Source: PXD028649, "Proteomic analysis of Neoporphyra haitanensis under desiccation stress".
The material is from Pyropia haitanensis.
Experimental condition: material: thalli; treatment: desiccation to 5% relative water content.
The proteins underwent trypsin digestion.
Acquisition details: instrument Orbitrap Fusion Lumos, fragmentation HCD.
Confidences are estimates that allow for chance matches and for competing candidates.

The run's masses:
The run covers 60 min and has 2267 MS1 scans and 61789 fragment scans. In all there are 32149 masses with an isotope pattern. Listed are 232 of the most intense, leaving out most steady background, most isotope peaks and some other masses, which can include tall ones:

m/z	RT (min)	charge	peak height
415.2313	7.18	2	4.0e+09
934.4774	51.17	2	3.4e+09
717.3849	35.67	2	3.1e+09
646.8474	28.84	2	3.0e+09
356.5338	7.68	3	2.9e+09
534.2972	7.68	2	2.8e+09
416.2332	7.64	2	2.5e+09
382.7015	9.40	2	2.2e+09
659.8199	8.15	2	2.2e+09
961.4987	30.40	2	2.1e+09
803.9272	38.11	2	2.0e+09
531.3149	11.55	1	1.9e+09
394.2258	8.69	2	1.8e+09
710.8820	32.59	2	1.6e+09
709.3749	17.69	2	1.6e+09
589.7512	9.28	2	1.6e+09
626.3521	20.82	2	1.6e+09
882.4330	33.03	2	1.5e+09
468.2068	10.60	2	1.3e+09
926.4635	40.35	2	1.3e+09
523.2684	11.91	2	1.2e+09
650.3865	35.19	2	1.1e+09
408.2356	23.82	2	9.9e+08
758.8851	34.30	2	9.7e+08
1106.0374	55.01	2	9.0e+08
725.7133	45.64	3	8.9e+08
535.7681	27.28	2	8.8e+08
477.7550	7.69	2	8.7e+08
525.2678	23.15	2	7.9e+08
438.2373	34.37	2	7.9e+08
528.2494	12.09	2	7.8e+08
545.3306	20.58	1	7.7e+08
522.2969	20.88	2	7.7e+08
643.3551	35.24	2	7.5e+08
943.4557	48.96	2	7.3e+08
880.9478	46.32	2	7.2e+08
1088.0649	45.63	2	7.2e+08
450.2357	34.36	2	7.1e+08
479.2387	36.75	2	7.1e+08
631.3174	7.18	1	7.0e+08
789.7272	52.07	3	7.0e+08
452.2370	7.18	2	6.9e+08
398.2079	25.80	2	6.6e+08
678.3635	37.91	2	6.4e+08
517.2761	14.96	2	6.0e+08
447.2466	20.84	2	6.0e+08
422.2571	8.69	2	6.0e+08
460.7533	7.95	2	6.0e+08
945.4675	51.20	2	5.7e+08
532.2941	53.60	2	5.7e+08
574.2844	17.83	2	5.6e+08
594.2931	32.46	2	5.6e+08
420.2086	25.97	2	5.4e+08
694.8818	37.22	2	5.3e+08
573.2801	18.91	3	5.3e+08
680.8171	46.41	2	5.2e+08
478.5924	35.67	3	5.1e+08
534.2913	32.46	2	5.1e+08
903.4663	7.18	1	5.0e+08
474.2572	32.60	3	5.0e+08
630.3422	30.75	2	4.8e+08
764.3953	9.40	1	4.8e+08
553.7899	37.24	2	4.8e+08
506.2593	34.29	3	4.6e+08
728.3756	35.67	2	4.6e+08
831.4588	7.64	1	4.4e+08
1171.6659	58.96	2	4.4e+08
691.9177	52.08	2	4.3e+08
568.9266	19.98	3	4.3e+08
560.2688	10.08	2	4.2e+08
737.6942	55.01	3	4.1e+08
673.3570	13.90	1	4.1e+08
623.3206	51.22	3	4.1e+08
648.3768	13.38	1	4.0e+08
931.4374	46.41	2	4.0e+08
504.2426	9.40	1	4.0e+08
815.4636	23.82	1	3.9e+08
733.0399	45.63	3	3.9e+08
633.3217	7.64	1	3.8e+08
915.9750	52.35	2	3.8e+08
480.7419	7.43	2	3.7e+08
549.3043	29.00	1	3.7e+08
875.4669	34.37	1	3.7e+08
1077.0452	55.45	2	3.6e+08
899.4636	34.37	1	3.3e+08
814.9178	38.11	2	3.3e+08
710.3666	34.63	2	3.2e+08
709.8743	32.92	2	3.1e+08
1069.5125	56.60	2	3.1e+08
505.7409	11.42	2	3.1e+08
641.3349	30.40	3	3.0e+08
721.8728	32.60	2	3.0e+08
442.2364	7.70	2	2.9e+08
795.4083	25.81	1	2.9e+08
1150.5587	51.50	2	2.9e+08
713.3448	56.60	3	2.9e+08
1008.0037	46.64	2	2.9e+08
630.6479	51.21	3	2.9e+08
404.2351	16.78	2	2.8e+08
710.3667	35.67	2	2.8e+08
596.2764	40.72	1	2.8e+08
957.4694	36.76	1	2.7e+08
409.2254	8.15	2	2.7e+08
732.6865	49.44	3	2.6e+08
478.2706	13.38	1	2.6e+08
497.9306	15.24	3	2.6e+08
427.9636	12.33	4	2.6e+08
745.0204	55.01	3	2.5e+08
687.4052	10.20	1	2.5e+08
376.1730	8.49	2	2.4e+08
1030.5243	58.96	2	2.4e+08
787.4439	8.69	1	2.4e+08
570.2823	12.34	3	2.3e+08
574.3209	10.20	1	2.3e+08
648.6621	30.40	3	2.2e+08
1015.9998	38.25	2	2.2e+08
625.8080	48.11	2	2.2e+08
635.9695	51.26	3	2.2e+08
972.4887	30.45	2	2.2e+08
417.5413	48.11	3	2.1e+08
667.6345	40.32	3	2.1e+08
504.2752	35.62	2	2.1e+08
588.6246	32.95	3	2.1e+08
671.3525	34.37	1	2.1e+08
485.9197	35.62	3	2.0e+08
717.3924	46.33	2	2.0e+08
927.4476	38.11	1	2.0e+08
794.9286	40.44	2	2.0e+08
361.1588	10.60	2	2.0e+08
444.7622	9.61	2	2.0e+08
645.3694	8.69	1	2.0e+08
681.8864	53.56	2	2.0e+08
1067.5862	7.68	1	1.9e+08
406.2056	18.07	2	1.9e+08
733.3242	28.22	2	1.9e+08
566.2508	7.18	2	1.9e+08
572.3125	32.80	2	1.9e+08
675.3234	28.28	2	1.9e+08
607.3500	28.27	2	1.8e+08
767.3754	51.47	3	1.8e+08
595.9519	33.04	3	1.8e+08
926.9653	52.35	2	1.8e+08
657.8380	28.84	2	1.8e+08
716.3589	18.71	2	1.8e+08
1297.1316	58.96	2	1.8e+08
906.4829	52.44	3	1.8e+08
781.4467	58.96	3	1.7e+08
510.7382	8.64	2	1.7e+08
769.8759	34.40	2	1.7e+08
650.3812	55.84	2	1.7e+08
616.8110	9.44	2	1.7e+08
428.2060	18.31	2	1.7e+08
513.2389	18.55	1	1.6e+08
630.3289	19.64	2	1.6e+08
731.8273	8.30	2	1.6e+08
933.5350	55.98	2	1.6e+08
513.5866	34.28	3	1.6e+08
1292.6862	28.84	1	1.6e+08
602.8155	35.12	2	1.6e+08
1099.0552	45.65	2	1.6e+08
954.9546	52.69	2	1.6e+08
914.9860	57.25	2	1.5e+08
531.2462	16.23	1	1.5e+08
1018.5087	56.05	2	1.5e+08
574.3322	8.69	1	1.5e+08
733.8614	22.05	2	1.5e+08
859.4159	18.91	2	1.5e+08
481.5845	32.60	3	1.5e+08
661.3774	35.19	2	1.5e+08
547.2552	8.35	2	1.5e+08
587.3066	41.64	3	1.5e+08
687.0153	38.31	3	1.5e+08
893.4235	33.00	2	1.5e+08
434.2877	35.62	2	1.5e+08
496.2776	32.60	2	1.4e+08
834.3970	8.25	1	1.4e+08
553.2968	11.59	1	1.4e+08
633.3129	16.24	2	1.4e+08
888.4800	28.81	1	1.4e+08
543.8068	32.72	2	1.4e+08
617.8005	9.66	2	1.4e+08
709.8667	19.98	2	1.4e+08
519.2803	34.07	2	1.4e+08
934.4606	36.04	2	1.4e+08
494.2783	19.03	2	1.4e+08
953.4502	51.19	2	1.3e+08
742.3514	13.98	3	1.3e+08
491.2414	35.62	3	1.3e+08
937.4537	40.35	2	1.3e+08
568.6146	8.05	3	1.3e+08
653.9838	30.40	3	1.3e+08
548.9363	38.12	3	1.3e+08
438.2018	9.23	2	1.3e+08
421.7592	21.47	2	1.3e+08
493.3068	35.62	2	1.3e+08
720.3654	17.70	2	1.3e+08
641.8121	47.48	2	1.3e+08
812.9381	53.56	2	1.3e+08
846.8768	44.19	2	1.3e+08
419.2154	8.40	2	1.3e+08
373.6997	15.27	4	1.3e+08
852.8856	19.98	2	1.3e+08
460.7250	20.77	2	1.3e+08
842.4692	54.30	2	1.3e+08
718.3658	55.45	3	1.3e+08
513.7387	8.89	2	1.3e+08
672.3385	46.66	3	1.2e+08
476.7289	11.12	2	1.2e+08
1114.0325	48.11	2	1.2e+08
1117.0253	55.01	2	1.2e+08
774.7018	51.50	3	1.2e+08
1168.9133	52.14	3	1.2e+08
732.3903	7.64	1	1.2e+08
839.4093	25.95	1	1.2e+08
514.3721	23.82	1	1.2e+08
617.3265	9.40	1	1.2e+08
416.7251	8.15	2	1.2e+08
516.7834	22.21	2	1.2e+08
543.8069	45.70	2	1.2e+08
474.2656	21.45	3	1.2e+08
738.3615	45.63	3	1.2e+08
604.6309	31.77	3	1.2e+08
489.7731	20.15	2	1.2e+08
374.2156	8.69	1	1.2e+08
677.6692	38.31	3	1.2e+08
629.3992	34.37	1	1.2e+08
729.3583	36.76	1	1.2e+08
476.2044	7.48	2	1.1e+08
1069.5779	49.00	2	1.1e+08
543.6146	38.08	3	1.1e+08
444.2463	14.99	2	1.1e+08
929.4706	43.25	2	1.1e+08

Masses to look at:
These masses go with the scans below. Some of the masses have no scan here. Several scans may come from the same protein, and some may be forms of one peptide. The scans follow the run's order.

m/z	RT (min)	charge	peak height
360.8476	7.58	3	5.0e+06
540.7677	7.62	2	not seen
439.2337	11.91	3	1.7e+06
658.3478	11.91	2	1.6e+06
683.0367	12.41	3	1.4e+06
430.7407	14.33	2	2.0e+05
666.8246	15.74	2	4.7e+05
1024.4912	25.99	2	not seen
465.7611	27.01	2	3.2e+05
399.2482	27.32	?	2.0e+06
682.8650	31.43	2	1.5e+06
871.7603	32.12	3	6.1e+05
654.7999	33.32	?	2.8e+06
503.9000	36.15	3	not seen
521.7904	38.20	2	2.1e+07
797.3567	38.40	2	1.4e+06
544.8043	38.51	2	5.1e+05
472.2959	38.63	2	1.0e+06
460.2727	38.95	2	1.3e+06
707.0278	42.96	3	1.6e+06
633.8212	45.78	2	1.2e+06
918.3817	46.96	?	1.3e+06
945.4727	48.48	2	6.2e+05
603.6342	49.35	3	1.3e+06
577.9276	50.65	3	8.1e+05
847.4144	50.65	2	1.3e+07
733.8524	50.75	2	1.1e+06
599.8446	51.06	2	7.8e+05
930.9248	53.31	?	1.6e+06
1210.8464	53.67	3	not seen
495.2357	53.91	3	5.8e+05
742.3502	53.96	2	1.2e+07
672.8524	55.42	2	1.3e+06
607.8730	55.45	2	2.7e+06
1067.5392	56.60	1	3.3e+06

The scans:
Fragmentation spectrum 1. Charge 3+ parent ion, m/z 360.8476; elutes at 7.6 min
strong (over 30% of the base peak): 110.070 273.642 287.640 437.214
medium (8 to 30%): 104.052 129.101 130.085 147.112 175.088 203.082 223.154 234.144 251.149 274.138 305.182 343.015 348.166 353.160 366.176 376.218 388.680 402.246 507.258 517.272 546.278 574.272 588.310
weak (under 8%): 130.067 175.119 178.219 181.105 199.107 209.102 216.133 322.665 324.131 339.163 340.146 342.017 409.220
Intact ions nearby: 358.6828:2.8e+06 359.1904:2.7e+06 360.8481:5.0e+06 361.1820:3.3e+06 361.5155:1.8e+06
Proposed peptide: HLDAHMAASK (almost certain, 99%)
From: Uncharacterized protein (I4F81_011669, A0ACC3CG86, Pyropia yezoensis)
Identified fragments: 104.05 = immonium M; 110.07 = immonium H; 129.10 = y1-18; 130.09 = y1-17; 147.11 = y1; 175.09 = internal-MA-28; 203.08 = internal-MA; 209.10 = internal-AH; 216.13 = y2-18; 223.15 = a2; 234.14 = y2; 251.15 = b2; 287.64 = b5^2; 305.18 = y3; 322.67 = y6^2; 324.13 = internal-DAH; 340.15 = internal-AHM; 348.17 = b3-18; 353.16 = b6^2; 366.18 = b3; 376.22 = y4; 388.68 = b7^2; 409.22 = a4; 437.21 = b4; 507.26 = y5; 546.28 = a5; 574.27 = b5

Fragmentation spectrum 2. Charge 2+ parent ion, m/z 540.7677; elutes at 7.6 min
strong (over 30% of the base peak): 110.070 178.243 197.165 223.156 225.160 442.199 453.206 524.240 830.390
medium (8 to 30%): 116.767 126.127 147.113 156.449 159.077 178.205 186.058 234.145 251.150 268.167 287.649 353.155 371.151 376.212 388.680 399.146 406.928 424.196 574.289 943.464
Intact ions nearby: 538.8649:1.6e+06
Same neutral mass as scan 1, in a different charge state and at about the same time. The peaks in common include scan 1's b2, b6^2, b7^2, y1, y2 and y4.
Proposed peptide: HLDAHMAASK (almost certain, 99%)
From: Uncharacterized protein (I4F81_011669, A0ACC3CG86, Pyropia yezoensis)
Identified fragments: 110.07 = immonium H; 147.11 = y1; 223.16 = a2; 234.15 = y2; 251.15 = b2; 353.16 = b6^2; 376.21 = y4; 388.68 = b7^2; 424.20 = b8^2; 830.39 = y8; 943.46 = y9

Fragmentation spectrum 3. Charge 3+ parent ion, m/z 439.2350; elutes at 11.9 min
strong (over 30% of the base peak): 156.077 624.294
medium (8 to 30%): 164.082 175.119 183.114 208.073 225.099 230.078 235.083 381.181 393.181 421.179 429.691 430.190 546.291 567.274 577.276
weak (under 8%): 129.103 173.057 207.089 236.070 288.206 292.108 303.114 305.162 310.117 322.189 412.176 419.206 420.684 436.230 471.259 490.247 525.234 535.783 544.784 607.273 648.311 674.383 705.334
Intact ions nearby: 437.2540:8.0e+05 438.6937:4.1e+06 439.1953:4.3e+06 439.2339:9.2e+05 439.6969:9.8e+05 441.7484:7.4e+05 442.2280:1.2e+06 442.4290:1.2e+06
Proposed peptide: QVEEGVKEELR (almost certain, 98%)
From: Uncharacterized protein (I4F81_003829, A0ACC3BU13, Pyropia yezoensis)
Identified fragments: 175.12 = y1; 288.21 = y2; 471.26 = y8-18^2; 525.23 = b5-18; 535.78 = y9-18^2; 544.78 = y9^2; 546.29 = y4; 624.29 = b6-18; 674.38 = y5

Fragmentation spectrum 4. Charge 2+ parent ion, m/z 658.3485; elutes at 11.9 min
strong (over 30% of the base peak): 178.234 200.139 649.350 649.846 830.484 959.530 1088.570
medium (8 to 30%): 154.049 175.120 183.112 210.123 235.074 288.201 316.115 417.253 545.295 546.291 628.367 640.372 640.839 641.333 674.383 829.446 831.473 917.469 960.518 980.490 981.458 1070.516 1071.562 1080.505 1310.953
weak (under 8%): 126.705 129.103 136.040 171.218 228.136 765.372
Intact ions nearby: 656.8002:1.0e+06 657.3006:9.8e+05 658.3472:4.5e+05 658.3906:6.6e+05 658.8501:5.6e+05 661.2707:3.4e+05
The same neutral mass as scan 3, in a different charge state and at about the same time. The peaks in common include scan 3's y1, y2, y4 and y5.
Proposed peptide: QVEEGVKEELR (almost certain, 99%)
From: Uncharacterized protein (I4F81_003829, A0ACC3BU13, Pyropia yezoensis)
Identified fragments: 175.12 = y1; 200.14 = a2; 210.12 = b2-18; 228.14 = b2; 288.20 = y2; 316.12 = internal-EEG; 417.25 = y3; 546.29 = y4; 649.35 = precursor-18^2; 649.85 = precursor-17^2; 674.38 = y5; 830.48 = y7; 959.53 = y8; 1088.57 = y9

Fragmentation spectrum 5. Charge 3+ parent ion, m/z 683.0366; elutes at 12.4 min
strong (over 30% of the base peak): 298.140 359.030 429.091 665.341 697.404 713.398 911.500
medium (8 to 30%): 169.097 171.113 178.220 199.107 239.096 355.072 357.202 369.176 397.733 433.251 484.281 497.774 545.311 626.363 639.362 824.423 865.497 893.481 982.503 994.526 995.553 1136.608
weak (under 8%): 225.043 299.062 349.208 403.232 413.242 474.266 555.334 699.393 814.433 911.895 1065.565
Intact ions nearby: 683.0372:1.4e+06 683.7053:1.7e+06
Proposed peptide: AAAAAPAAGAPATAAPATAPAGAGAK picked at isotope +2 (about even, 60%); or another sequence or form (about even, 40%)
From: Uncharacterized protein (I4F81_011669, A0ACC3CG86, Pyropia yezoensis), if the peptide is right
Identified fragments: 403.23 = y5; 474.27 = y6; 814.43 = y10; 893.48 = y11-18; 911.50 = y11; 1136.61 = y14-18

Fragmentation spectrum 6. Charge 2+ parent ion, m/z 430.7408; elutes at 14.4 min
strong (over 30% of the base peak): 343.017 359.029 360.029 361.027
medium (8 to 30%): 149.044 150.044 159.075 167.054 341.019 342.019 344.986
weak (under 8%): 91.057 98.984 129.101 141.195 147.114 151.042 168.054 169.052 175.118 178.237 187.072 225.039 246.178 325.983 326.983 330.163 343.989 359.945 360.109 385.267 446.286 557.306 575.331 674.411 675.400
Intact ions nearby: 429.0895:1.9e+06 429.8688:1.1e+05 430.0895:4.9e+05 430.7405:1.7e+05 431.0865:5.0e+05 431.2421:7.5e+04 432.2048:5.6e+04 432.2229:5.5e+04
Proposed peptide: DAVETVVK (about even, 50%); or another sequence or form (about even, 50%)
From: Uncharacterized protein (I4F81_000181, A0ACC3BI44, Pyropia yezoensis), if the peptide is right
Identified fragments: 129.10 = y1-18; 147.11 = y1; 159.08 = a2; 187.07 = b2; 246.18 = y2; 575.33 = y5; 674.41 = y6

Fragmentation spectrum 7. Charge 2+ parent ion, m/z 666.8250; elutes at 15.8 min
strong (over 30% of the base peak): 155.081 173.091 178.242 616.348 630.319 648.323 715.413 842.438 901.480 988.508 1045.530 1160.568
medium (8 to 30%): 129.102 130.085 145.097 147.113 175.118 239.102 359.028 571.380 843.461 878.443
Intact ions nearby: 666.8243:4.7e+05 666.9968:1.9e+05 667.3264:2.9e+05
Proposed peptide: ATDGSGEVEQIAR (almost certain, 99%)
From: Uncharacterized protein (I4F81_002749, A0ACC3BQA5, Pyropia yezoensis)
Identified fragments: 145.10 = a2; 155.08 = b2-18; 173.09 = b2; 175.12 = y1; 616.35 = y5; 715.41 = y6; 901.48 = y8; 988.51 = y9; 1045.53 = y10; 1160.57 = y11

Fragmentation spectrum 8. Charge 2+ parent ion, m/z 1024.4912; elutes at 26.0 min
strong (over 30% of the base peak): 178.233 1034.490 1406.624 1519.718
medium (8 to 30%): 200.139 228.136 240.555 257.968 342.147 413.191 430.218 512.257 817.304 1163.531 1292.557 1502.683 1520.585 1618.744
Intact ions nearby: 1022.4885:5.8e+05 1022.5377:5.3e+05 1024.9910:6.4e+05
Proposed peptide: QVMAVLNQ[+0.9840]EPSSSSQSQAR (more likely than not, 70%); or QVMAVLN[+0.9840]QEPSSSSQSQAR (less likely, 20%)
The fragments leave the site open.
From: Uncharacterized protein (I4F81_003829, A0ACC3BU13, Pyropia yezoensis)
Identified fragments under the best match: 200.14 = a2; 228.14 = b2; 342.15 = b3-17; 413.19 = b4-17; 430.22 = b4; 512.26 = b5-17; 1034.49 = y10; 1163.53 = y11; 1292.56 = y12; 1406.62 = y13; 1502.68 = y14-17; 1519.72 = y14; 1618.74 = y15

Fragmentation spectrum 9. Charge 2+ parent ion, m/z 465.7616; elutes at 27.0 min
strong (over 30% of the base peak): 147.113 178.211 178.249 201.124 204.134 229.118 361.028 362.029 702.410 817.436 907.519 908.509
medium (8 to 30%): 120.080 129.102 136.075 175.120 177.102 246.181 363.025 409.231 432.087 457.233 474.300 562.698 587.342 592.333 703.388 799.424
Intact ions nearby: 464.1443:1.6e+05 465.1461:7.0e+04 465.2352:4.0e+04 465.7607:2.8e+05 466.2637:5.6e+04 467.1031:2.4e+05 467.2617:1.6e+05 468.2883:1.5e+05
Proposed peptide: LDEVDLVK (almost certain, 98%)
From: Uncharacterized protein (I4F81_004439, A0ACC3BVV1, Pyropia yezoensis)
Identified fragments: 129.10 = y1-18; 147.11 = y1; 201.12 = a2; 229.12 = b2; 246.18 = y2; 457.23 = b4; 474.30 = y4; 702.41 = y6; 799.42 = y7-18; 817.44 = y7

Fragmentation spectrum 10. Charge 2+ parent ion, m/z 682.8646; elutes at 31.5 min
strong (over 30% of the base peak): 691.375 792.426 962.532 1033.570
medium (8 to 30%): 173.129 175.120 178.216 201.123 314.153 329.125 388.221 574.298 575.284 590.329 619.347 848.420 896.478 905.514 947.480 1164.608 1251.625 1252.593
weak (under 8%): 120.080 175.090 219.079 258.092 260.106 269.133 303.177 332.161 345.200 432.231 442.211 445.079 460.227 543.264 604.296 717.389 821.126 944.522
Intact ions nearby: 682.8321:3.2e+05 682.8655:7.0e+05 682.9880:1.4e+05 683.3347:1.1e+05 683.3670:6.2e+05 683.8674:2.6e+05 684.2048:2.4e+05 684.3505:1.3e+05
Proposed peptide: ISMAGLTTSTVQR (almost certain, 99%)
From: Uncharacterized protein (I4F81_000181, A0ACC3BI44, Pyropia yezoensis)
Identified fragments: 173.13 = a2; 175.12 = y1; 201.12 = b2; 219.08 = internal-SM; 260.11 = internal-MAG; 303.18 = y2; 314.15 = b3-18; 332.16 = b3; 432.23 = a5; 442.21 = b5-18; 460.23 = b5; 574.30 = y11-17^2; 590.33 = y5; 691.38 = y6; 792.43 = y7; 905.51 = y8; 944.52 = y9-18; 962.53 = y9; 1033.57 = y10; 1164.61 = y11; 1251.63 = y12

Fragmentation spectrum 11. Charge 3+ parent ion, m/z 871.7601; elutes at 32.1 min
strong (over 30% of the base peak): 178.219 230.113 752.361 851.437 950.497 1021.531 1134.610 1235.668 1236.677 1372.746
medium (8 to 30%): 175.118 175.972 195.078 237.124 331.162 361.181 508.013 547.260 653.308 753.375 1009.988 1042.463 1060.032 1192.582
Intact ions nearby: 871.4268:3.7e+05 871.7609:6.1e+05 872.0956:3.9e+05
Proposed peptide: TQTYTTTSNNQHTLAVVVYEGER picked at isotope +1 (almost certain, 98%)
From: Uncharacterized protein (I4F81_003402, A0ACC3BSY3, Pyropia yezoensis)
Identified fragments: 175.12 = y1; 230.11 = b2; 331.16 = b3; 361.18 = y3; 752.36 = y6; 851.44 = y7; 950.50 = y8; 1021.53 = y9; 1060.03 = y19^2; 1134.61 = y10; 1235.67 = y11; 1236.68 = y11 M+1; 1372.75 = y12

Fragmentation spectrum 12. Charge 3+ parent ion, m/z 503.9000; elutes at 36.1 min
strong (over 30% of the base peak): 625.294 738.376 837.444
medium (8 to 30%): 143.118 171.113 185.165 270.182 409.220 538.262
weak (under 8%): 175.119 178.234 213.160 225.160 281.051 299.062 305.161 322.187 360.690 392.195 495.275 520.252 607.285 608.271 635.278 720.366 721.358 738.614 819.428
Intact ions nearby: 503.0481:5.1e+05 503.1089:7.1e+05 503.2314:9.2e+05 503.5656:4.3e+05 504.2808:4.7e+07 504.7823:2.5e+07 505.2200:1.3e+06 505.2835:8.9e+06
Proposed peptide: unknown
Some peaks fit a peptide that may have been co-isolated: GLVLSESFR (2+, m/z 504.28): 171.11 = b2; 175.12 = y1; 270.18 = b3; 322.19 = y2; 409.22 = y3; 538.26 = y4; 625.29 = y5; 738.38 = y6; 837.44 = y7

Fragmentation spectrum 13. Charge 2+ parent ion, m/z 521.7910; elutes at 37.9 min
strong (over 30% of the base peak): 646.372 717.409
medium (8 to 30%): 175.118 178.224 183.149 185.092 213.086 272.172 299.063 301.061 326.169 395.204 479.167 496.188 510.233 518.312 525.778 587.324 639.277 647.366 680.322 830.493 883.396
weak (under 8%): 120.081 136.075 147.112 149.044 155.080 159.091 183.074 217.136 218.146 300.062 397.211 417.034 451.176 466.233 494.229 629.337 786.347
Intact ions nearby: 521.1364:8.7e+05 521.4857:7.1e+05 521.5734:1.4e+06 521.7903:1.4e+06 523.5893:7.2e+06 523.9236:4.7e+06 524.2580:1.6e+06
Proposed peptide: DPIAQVMLR (almost certain, 99%)
From: Uncharacterized protein (I4F81_009731, A0ACC3CAP4, Pyropia yezoensis)
Identified fragments: 175.12 = y1; 185.09 = a2; 213.09 = b2; 326.17 = b3; 397.21 = b4; 518.31 = y4; 629.34 = y5-17; 646.37 = y5; 717.41 = y6; 830.49 = y7

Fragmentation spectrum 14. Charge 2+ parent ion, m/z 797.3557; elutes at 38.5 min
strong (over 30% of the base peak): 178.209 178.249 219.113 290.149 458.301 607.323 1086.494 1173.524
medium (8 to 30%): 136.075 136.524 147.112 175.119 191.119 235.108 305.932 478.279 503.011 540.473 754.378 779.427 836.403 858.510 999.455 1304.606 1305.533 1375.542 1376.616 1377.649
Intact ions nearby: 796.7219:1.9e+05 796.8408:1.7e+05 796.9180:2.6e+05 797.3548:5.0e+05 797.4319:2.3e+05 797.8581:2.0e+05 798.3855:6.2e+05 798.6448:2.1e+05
Proposed peptide: FAAMSSYNDEGVFR (almost certain, 99%)
From: Uncharacterized protein (I4F81_003829, A0ACC3BU13, Pyropia yezoensis)
Identified fragments: 136.08 = immonium Y; 175.12 = y1; 191.12 = a2; 219.11 = b2; 290.15 = b3; 478.28 = y4; 607.32 = y5; 836.40 = y7; 999.46 = y8; 1086.49 = y9; 1173.52 = y10

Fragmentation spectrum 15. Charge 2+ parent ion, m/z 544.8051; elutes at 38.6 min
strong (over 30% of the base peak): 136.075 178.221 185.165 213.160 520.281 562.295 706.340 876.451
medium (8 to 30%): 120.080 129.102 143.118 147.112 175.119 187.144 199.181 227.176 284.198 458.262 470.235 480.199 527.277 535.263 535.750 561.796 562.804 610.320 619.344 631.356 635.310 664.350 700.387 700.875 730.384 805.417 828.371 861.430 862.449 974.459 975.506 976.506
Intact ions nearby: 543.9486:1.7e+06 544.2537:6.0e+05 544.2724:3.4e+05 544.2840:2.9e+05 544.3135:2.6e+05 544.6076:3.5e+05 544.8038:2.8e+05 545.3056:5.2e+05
Proposed peptide: LVAVADPFEK (almost certain, 99%)
From: Uncharacterized protein (I4F81_004439, A0ACC3BVV1, Pyropia yezoensis)
Identified fragments: 120.08 = immonium F; 129.10 = y1-18; 147.11 = y1; 185.17 = a2; 213.16 = b2; 284.20 = b3; 520.28 = y4; 635.31 = y5; 706.34 = y6; 805.42 = y7; 876.45 = y8; 975.51 = y9; 976.51 = y9 M+1

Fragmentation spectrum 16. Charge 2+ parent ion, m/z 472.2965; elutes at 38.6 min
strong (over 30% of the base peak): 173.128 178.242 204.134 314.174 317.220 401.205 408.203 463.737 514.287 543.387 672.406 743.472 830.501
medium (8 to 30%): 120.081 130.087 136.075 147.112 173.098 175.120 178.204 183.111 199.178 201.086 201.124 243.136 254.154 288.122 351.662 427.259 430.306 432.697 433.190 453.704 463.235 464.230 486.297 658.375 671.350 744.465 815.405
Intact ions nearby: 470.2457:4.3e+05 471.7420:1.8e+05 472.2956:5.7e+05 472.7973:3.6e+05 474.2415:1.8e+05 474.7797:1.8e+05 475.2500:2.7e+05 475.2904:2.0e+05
Proposed peptide: LSAELILGK (almost certain, 99%)
From: Uncharacterized protein (I4F81_000181, A0ACC3BI44, Pyropia yezoensis)
Identified fragments: 130.09 = y1-17; 147.11 = y1; 173.13 = a2; 183.11 = b2-18; 201.09 = internal-AE; 201.12 = b2; 204.13 = y2; 243.14 = internal-EL; 254.15 = b3-18; 288.12 = internal-SAE; 314.17 = internal-AEL; 317.22 = y3; 401.21 = b4; 427.26 = internal-AELI; 430.31 = y4; 486.30 = a5; 514.29 = b5; 543.39 = y5; 743.47 = y7; 830.50 = y8

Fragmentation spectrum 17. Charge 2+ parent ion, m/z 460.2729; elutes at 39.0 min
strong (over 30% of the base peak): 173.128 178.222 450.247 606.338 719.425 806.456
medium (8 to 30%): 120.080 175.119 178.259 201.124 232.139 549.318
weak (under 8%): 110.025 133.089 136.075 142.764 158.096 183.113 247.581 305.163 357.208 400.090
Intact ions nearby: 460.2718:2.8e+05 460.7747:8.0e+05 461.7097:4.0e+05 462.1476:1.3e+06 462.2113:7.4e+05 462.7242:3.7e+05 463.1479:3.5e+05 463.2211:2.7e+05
Proposed peptide: ISLGVGAFR (almost certain, 99%)
From: Uncharacterized protein (I4F81_000181, A0ACC3BI44, Pyropia yezoensis)
Identified fragments: 120.08 = immonium F; 173.13 = a2; 175.12 = y1; 183.11 = b2-18; 201.12 = b2; 305.16 = y2-17; 450.25 = y4; 549.32 = y5; 606.34 = y6; 719.43 = y7; 806.46 = y8

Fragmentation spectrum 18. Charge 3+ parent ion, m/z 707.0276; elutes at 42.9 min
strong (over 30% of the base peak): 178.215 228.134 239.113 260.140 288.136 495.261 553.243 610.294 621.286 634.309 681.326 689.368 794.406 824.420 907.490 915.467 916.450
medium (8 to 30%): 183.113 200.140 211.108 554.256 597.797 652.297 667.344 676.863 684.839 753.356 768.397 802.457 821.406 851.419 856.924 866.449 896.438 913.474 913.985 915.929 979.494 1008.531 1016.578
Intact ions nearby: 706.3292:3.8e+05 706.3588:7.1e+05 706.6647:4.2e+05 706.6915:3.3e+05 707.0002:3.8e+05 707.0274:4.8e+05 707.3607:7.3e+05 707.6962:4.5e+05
Proposed peptide: SHE[+14.0157]SVLTAGTNTLLADGGSFK (about even, 50%); or another sequence or form (about even, 50%)
From: Uncharacterized protein (I4F81_006862, A0ACC3C2F2, Pyropia yezoensis), if the peptide is right
Identified fragments: 211.11 = y4-17^2; 495.26 = y5; 554.26 = b5; 597.80 = b12-18^2; 610.29 = y6; 667.34 = b6; 681.33 = y7; 768.40 = b7; 794.41 = y8; 821.41 = b8-18; 824.42 = y17-17^2; 896.44 = b9; 907.49 = y9; 979.49 = b10-18; 1008.53 = y10

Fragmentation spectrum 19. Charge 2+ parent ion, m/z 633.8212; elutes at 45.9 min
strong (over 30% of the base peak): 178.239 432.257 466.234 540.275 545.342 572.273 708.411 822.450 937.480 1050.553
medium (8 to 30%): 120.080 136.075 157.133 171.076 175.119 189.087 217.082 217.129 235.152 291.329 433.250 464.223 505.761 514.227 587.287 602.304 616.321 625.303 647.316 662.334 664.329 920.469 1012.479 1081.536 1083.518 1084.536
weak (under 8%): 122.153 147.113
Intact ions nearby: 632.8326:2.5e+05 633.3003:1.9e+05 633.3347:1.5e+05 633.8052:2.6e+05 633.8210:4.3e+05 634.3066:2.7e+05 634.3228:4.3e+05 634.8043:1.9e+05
Proposed peptide: TDLDNYLSGLR (almost certain, 99%)
From: Uncharacterized protein (I4F81_003402, A0ACC3BSY3, Pyropia yezoensis)
Identified fragments: 136.08 = immonium Y; 175.12 = y1; 189.09 = a2; 217.08 = b2; 432.26 = y4; 545.34 = y5; 625.30 = precursor-17^2; 708.41 = y6; 822.45 = y7; 937.48 = y8; 1050.55 = y9

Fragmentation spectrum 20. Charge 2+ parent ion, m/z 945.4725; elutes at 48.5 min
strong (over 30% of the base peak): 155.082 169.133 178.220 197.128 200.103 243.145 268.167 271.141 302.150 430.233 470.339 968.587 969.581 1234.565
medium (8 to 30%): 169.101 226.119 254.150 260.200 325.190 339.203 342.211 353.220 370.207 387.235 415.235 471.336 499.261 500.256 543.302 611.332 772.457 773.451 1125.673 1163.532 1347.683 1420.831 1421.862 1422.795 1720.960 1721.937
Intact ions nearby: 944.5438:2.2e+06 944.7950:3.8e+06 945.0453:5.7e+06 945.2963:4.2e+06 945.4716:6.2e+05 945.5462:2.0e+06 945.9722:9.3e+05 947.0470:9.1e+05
Proposed peptide: AVAPGFIASDMTADLPADK (more likely than not, 75%); or another sequence or form (less likely, 25%)
From: Uncharacterized protein (I4F81_006128, A0ACC3C0U6, Pyropia yezoensis), if the peptide is right
Identified fragments: 339.20 = b4; 430.23 = y4; 543.30 = b6; 1163.53 = y11; 1234.57 = y12

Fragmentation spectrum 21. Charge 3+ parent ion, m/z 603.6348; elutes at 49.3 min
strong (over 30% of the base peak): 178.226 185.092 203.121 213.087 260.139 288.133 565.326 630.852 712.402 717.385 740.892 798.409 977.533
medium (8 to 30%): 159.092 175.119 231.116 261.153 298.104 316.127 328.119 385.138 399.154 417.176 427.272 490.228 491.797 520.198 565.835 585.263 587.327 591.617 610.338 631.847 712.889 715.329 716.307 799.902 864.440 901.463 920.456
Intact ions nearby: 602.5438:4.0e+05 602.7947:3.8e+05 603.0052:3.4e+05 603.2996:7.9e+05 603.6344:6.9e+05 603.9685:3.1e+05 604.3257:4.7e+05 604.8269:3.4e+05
Proposed peptide: DPDGYMFELIQRPAR picked at isotope +1 (almost certain, 99%)
From: Uncharacterized protein (I4F81_009731, A0ACC3CAP4, Pyropia yezoensis)
Identified fragments: 175.12 = y1; 185.09 = a2; 213.09 = b2; 328.12 = b3; 385.14 = b4; 427.27 = y7^2; 491.80 = y8^2; 565.33 = y9^2; 610.34 = y5-17; 630.85 = y10^2; 740.89 = y12^2; 798.41 = y13^2

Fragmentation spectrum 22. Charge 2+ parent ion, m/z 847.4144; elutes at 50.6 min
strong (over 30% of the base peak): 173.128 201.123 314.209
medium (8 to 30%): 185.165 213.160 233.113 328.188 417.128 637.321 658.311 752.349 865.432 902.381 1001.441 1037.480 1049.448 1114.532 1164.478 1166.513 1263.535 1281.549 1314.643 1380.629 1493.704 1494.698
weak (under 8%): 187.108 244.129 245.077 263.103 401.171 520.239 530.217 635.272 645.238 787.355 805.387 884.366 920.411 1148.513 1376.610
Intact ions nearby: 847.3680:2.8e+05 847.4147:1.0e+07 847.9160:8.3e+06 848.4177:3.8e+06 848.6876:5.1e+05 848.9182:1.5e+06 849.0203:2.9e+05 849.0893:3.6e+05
Proposed peptide: TVLVDEGDLDKEFDV (almost certain, 99%)
From: Uncharacterized protein (I4F81_009731, A0ACC3CAP4, Pyropia yezoensis)
Identified fragments: 173.13 = a2; 185.17 = internal-VL-28; 201.12 = b2; 213.16 = internal-VL; 233.11 = y2; 244.13 = internal-DK; 245.08 = internal-DE; 263.10 = internal-FD; 314.21 = b3; 328.19 = internal-LVD; 401.17 = internal-VDEG; 417.13 = internal-DEGD; 520.24 = internal-DKEF; 637.32 = y5; 752.35 = y6; 865.43 = y7; 1037.48 = y9; 1148.51 = y10-18; 1166.51 = y10; 1263.54 = y11-18; 1281.55 = y11; 1314.64 = b12; 1380.63 = y12; 1493.70 = y13; 1494.70 = y13 M+1

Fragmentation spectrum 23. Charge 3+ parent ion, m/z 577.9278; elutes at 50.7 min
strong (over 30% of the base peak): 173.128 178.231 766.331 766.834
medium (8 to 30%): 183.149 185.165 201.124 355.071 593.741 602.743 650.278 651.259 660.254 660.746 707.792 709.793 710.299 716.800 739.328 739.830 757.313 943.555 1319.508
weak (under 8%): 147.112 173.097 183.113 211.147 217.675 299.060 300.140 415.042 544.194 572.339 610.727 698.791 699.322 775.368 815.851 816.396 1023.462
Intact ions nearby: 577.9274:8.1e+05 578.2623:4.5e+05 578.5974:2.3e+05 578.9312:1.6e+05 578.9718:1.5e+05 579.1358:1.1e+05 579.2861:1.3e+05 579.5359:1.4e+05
Proposed peptide: TVLVDEGDLDKEFDV + a calcium ion in place of two protons (+37.947 Da) (site open) (about even, 40%); or another sequence or form (about even, 60%)
From: Uncharacterized protein (I4F81_009731, A0ACC3CAP4, Pyropia yezoensis), if the peptide is right
Identified fragments: 173.13 = a2; 183.11 = b2-18; 201.12 = b2; 593.74 = y10-18^2; 602.74 = y10^2; 651.26 = y11-18^2; 660.25 = y11^2; 709.79 = y12^2; 710.30 = y12^2 M+1; 757.31 = y13-18^2; 766.33 = y13^2; 766.83 = y13^2 M+1; 815.85 = y14^2; 1319.51 = y11

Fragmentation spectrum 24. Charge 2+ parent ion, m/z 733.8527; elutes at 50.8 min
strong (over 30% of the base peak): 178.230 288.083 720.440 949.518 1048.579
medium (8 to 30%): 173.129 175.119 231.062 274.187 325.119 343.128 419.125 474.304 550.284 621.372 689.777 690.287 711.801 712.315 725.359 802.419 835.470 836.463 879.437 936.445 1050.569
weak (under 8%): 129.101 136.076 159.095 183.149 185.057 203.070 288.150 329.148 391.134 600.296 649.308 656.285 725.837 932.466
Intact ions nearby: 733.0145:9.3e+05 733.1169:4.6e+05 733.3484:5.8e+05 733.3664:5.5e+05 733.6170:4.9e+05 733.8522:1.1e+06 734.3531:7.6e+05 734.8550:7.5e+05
Proposed peptide: DDGMVNDVFTVVR (almost certain, 99%)
From: Uncharacterized protein (I4F81_003829, A0ACC3BU13, Pyropia yezoensis)
Identified fragments: 175.12 = y1; 231.06 = b2; 274.19 = y2; 288.08 = b3; 329.15 = internal-VND; 419.13 = b4; 474.30 = y4; 621.37 = y5; 720.44 = y6; 835.47 = y7; 949.52 = y8; 1048.58 = y9

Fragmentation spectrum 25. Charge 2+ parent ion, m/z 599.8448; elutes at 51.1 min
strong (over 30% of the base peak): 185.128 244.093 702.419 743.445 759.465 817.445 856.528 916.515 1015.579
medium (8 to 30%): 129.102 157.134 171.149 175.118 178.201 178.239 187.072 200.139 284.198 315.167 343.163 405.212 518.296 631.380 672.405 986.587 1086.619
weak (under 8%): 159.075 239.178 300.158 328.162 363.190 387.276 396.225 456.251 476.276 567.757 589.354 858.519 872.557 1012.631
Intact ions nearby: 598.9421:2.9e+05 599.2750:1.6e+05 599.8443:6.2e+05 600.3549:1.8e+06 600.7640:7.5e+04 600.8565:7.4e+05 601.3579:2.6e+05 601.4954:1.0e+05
Proposed peptide: DAGVIAGLDVLR (almost certain, 99%)
From: Uncharacterized protein (I4F81_003402, A0ACC3BSY3, Pyropia yezoensis)
Identified fragments: 159.08 = a2; 175.12 = y1; 187.07 = b2; 244.09 = b3; 284.20 = internal-VIA; 315.17 = a4; 343.16 = b4; 387.28 = y3; 456.25 = b5; 672.41 = y6; 743.45 = y7; 856.53 = y8; 1012.63 = y10

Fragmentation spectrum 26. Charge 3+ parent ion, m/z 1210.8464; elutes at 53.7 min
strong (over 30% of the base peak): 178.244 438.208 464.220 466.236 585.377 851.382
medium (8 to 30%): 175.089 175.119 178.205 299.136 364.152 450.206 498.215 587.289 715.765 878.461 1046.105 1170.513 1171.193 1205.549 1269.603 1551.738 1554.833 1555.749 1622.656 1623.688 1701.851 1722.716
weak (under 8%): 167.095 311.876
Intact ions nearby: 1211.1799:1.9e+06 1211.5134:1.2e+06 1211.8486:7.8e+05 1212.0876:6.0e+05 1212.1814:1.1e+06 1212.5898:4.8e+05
Proposed peptide: unassigned

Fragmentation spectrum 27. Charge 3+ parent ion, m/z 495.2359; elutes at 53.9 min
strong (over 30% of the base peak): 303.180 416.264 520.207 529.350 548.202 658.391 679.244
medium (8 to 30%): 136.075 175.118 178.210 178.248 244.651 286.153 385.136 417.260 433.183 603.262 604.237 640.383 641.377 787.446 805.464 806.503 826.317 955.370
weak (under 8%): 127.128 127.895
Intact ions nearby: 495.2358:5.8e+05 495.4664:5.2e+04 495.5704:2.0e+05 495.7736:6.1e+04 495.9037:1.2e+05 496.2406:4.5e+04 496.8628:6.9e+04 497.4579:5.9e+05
Proposed peptide: DPDGYMFELIQR (almost certain, 99%)
From: Uncharacterized protein (I4F81_009731, A0ACC3CAP4, Pyropia yezoensis)
Identified fragments: 136.08 = immonium Y; 175.12 = y1; 286.15 = y2-17; 303.18 = y2; 385.14 = b4; 416.26 = y3; 520.21 = a5; 529.35 = y4; 548.20 = b5; 640.38 = y5-18; 658.39 = y5; 679.24 = b6; 787.45 = y6-18; 805.46 = y6; 826.32 = b7; 955.37 = b8

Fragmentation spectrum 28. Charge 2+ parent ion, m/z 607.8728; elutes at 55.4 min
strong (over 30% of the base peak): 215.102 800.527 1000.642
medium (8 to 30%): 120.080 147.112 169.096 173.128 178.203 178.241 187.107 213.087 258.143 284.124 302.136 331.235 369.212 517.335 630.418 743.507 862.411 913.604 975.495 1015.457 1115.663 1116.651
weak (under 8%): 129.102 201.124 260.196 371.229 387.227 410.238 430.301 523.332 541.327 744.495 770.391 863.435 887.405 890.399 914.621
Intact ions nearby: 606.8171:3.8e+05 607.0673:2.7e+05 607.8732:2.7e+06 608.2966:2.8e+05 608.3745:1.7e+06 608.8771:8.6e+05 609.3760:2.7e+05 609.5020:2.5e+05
Proposed peptide: VDSLGLLSVALK (almost certain, 99%)
From: Uncharacterized protein (I4F81_006862, A0ACC3C2F2, Pyropia yezoensis)
Identified fragments: 129.10 = y1-18; 147.11 = y1; 173.13 = internal-SL-28; 187.11 = a2; 201.12 = internal-SL; 215.10 = b2; 258.14 = internal-SLG; 260.20 = y2; 284.12 = b3-18; 302.14 = b3; 331.24 = y3; 371.23 = internal-SLGL; 430.30 = y4; 517.34 = y5; 630.42 = y6; 743.51 = y7; 800.53 = y8; 913.60 = y9; 1000.64 = y10; 1115.66 = y11

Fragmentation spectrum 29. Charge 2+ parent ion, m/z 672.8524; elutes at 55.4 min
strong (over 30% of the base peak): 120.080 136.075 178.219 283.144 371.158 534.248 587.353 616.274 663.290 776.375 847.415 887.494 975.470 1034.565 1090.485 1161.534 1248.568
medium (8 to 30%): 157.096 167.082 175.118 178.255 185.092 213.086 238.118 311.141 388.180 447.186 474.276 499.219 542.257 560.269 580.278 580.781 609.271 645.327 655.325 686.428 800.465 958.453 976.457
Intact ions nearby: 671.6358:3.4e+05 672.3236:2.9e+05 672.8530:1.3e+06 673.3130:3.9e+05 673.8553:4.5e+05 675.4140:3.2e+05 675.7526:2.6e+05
Proposed peptide: FYFSNVLEAVR (almost certain, 99%)
From: Uncharacterized protein (I4F81_008802, A0ACC3C7X2, Pyropia yezoensis)
Identified fragments: 120.08 = immonium F; 136.08 = immonium Y; 175.12 = y1; 283.14 = a2; 311.14 = b2; 474.28 = y4; 587.35 = y5; 686.43 = y6; 800.47 = y7; 887.49 = y8; 1034.57 = y9

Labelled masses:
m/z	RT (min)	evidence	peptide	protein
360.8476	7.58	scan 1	HLDAHMAASK	Uncharacterized protein (A0ACC3CG86)
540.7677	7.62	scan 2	HLDAHMAASK	Uncharacterized protein (A0ACC3CG86)
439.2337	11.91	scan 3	QVEEGVKEELR	Uncharacterized protein (A0ACC3BU13)
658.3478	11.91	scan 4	QVEEGVKEELR	Uncharacterized protein (A0ACC3BU13)
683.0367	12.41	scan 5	AAAAAPAAGAPATAAPATAPAGAGAK picked at isotope +2 (uncertain)	Uncharacterized protein (A0ACC3CG86), if the peptide is right
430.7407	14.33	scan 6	DAVETVVK (only a guess)	Uncharacterized protein (A0ACC3BI44), if the peptide is right
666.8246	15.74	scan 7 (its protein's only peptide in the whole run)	ATDGSGEVEQIAR	Uncharacterized protein (A0ACC3BQA5) (rests on one peptide)
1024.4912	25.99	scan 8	QVMAVLNQ[+0.9840]EPSSSSQSQAR (site uncertain)	Uncharacterized protein (A0ACC3BU13)
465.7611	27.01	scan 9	LDEVDLVK	Uncharacterized protein (A0ACC3BVV1)
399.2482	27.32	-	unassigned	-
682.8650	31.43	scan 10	ISMAGLTTSTVQR	Uncharacterized protein (A0ACC3BI44)
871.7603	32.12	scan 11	TQTYTTTSNNQHTLAVVVYEGER picked at isotope +1	Uncharacterized protein (A0ACC3BSY3)
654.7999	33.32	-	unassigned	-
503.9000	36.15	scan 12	unassigned	-
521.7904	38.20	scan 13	DPIAQVMLR	Uncharacterized protein (A0ACC3CAP4)
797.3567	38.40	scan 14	FAAMSSYNDEGVFR	Uncharacterized protein (A0ACC3BU13)
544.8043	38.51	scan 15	LVAVADPFEK	Uncharacterized protein (A0ACC3BVV1)
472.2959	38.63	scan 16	LSAELILGK	Uncharacterized protein (A0ACC3BI44)
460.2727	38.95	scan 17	ISLGVGAFR	Uncharacterized protein (A0ACC3BI44)
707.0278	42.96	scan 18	SHE[+14.0157]SVLTAGTNTLLADGGSFK (uncertain)	Uncharacterized protein (A0ACC3C2F2), if the peptide is right
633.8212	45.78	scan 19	TDLDNYLSGLR	Uncharacterized protein (A0ACC3BSY3)
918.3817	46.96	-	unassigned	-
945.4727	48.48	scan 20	AVAPGFIASDMTADLPADK (uncertain)	Uncharacterized protein (A0ACC3C0U6), if the peptide is right
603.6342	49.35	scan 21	DPDGYMFELIQRPAR picked at isotope +1	Uncharacterized protein (A0ACC3CAP4)
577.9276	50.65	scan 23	TVLVDEGDLDKEFDV plus a calcium ion in place of two protons (+37.947 Da), site not determined (only a guess)	Uncharacterized protein (A0ACC3CAP4), if the peptide is right
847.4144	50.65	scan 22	TVLVDEGDLDKEFDV	Uncharacterized protein (A0ACC3CAP4)
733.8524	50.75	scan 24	DDGMVNDVFTVVR	Uncharacterized protein (A0ACC3BU13)
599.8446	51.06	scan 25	DAGVIAGLDVLR	Uncharacterized protein (A0ACC3BSY3)
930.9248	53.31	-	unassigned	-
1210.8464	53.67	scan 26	unassigned	-
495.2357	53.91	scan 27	DPDGYMFELIQR	Uncharacterized protein (A0ACC3CAP4)
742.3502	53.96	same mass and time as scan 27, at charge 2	DPDGYMFELIQR	Uncharacterized protein (A0ACC3CAP4)
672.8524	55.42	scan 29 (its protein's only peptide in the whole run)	FYFSNVLEAVR	Uncharacterized protein (A0ACC3C7X2) (rests on one peptide)
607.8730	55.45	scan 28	VDSLGLLSVALK	Uncharacterized protein (A0ACC3C2F2)
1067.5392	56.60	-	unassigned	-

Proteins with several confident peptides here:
- Scans 3, 4, 8, 14 and 24: 4 peptides of Uncharacterized protein (I4F81_003829, A0ACC3BU13, Pyropia yezoensis). These scans cover residues 124-136, 152-170, 246-259 and 272-282 of its 431 residues.
- Scans 9 and 15: 2 peptides of Uncharacterized protein (I4F81_004439, A0ACC3BVV1, Pyropia yezoensis). These scans cover residues 117-126 and 417-424 of its 430 residues.
- Scans 10, 16 and 17: 3 peptides of Uncharacterized protein (I4F81_000181, A0ACC3BI44, Pyropia yezoensis). These scans cover residues 42-50, 91-99 and 400-412 of its 438 residues. Scan 6 may belong here too.
- Scans 11, 19 and 25: 3 peptides of Uncharacterized protein (I4F81_003402, A0ACC3BSY3, Pyropia yezoensis). These scans cover residues 216-227, 477-499 and 592-602 of its 673 residues.
- Scans 13, 21, 22 and 27: 4 peptides of Uncharacterized protein (I4F81_009731, A0ACC3CAP4, Pyropia yezoensis). These scans cover residues 1161-1184 and 1296-1310 of its 1310 residues. Scan 23 may belong here too.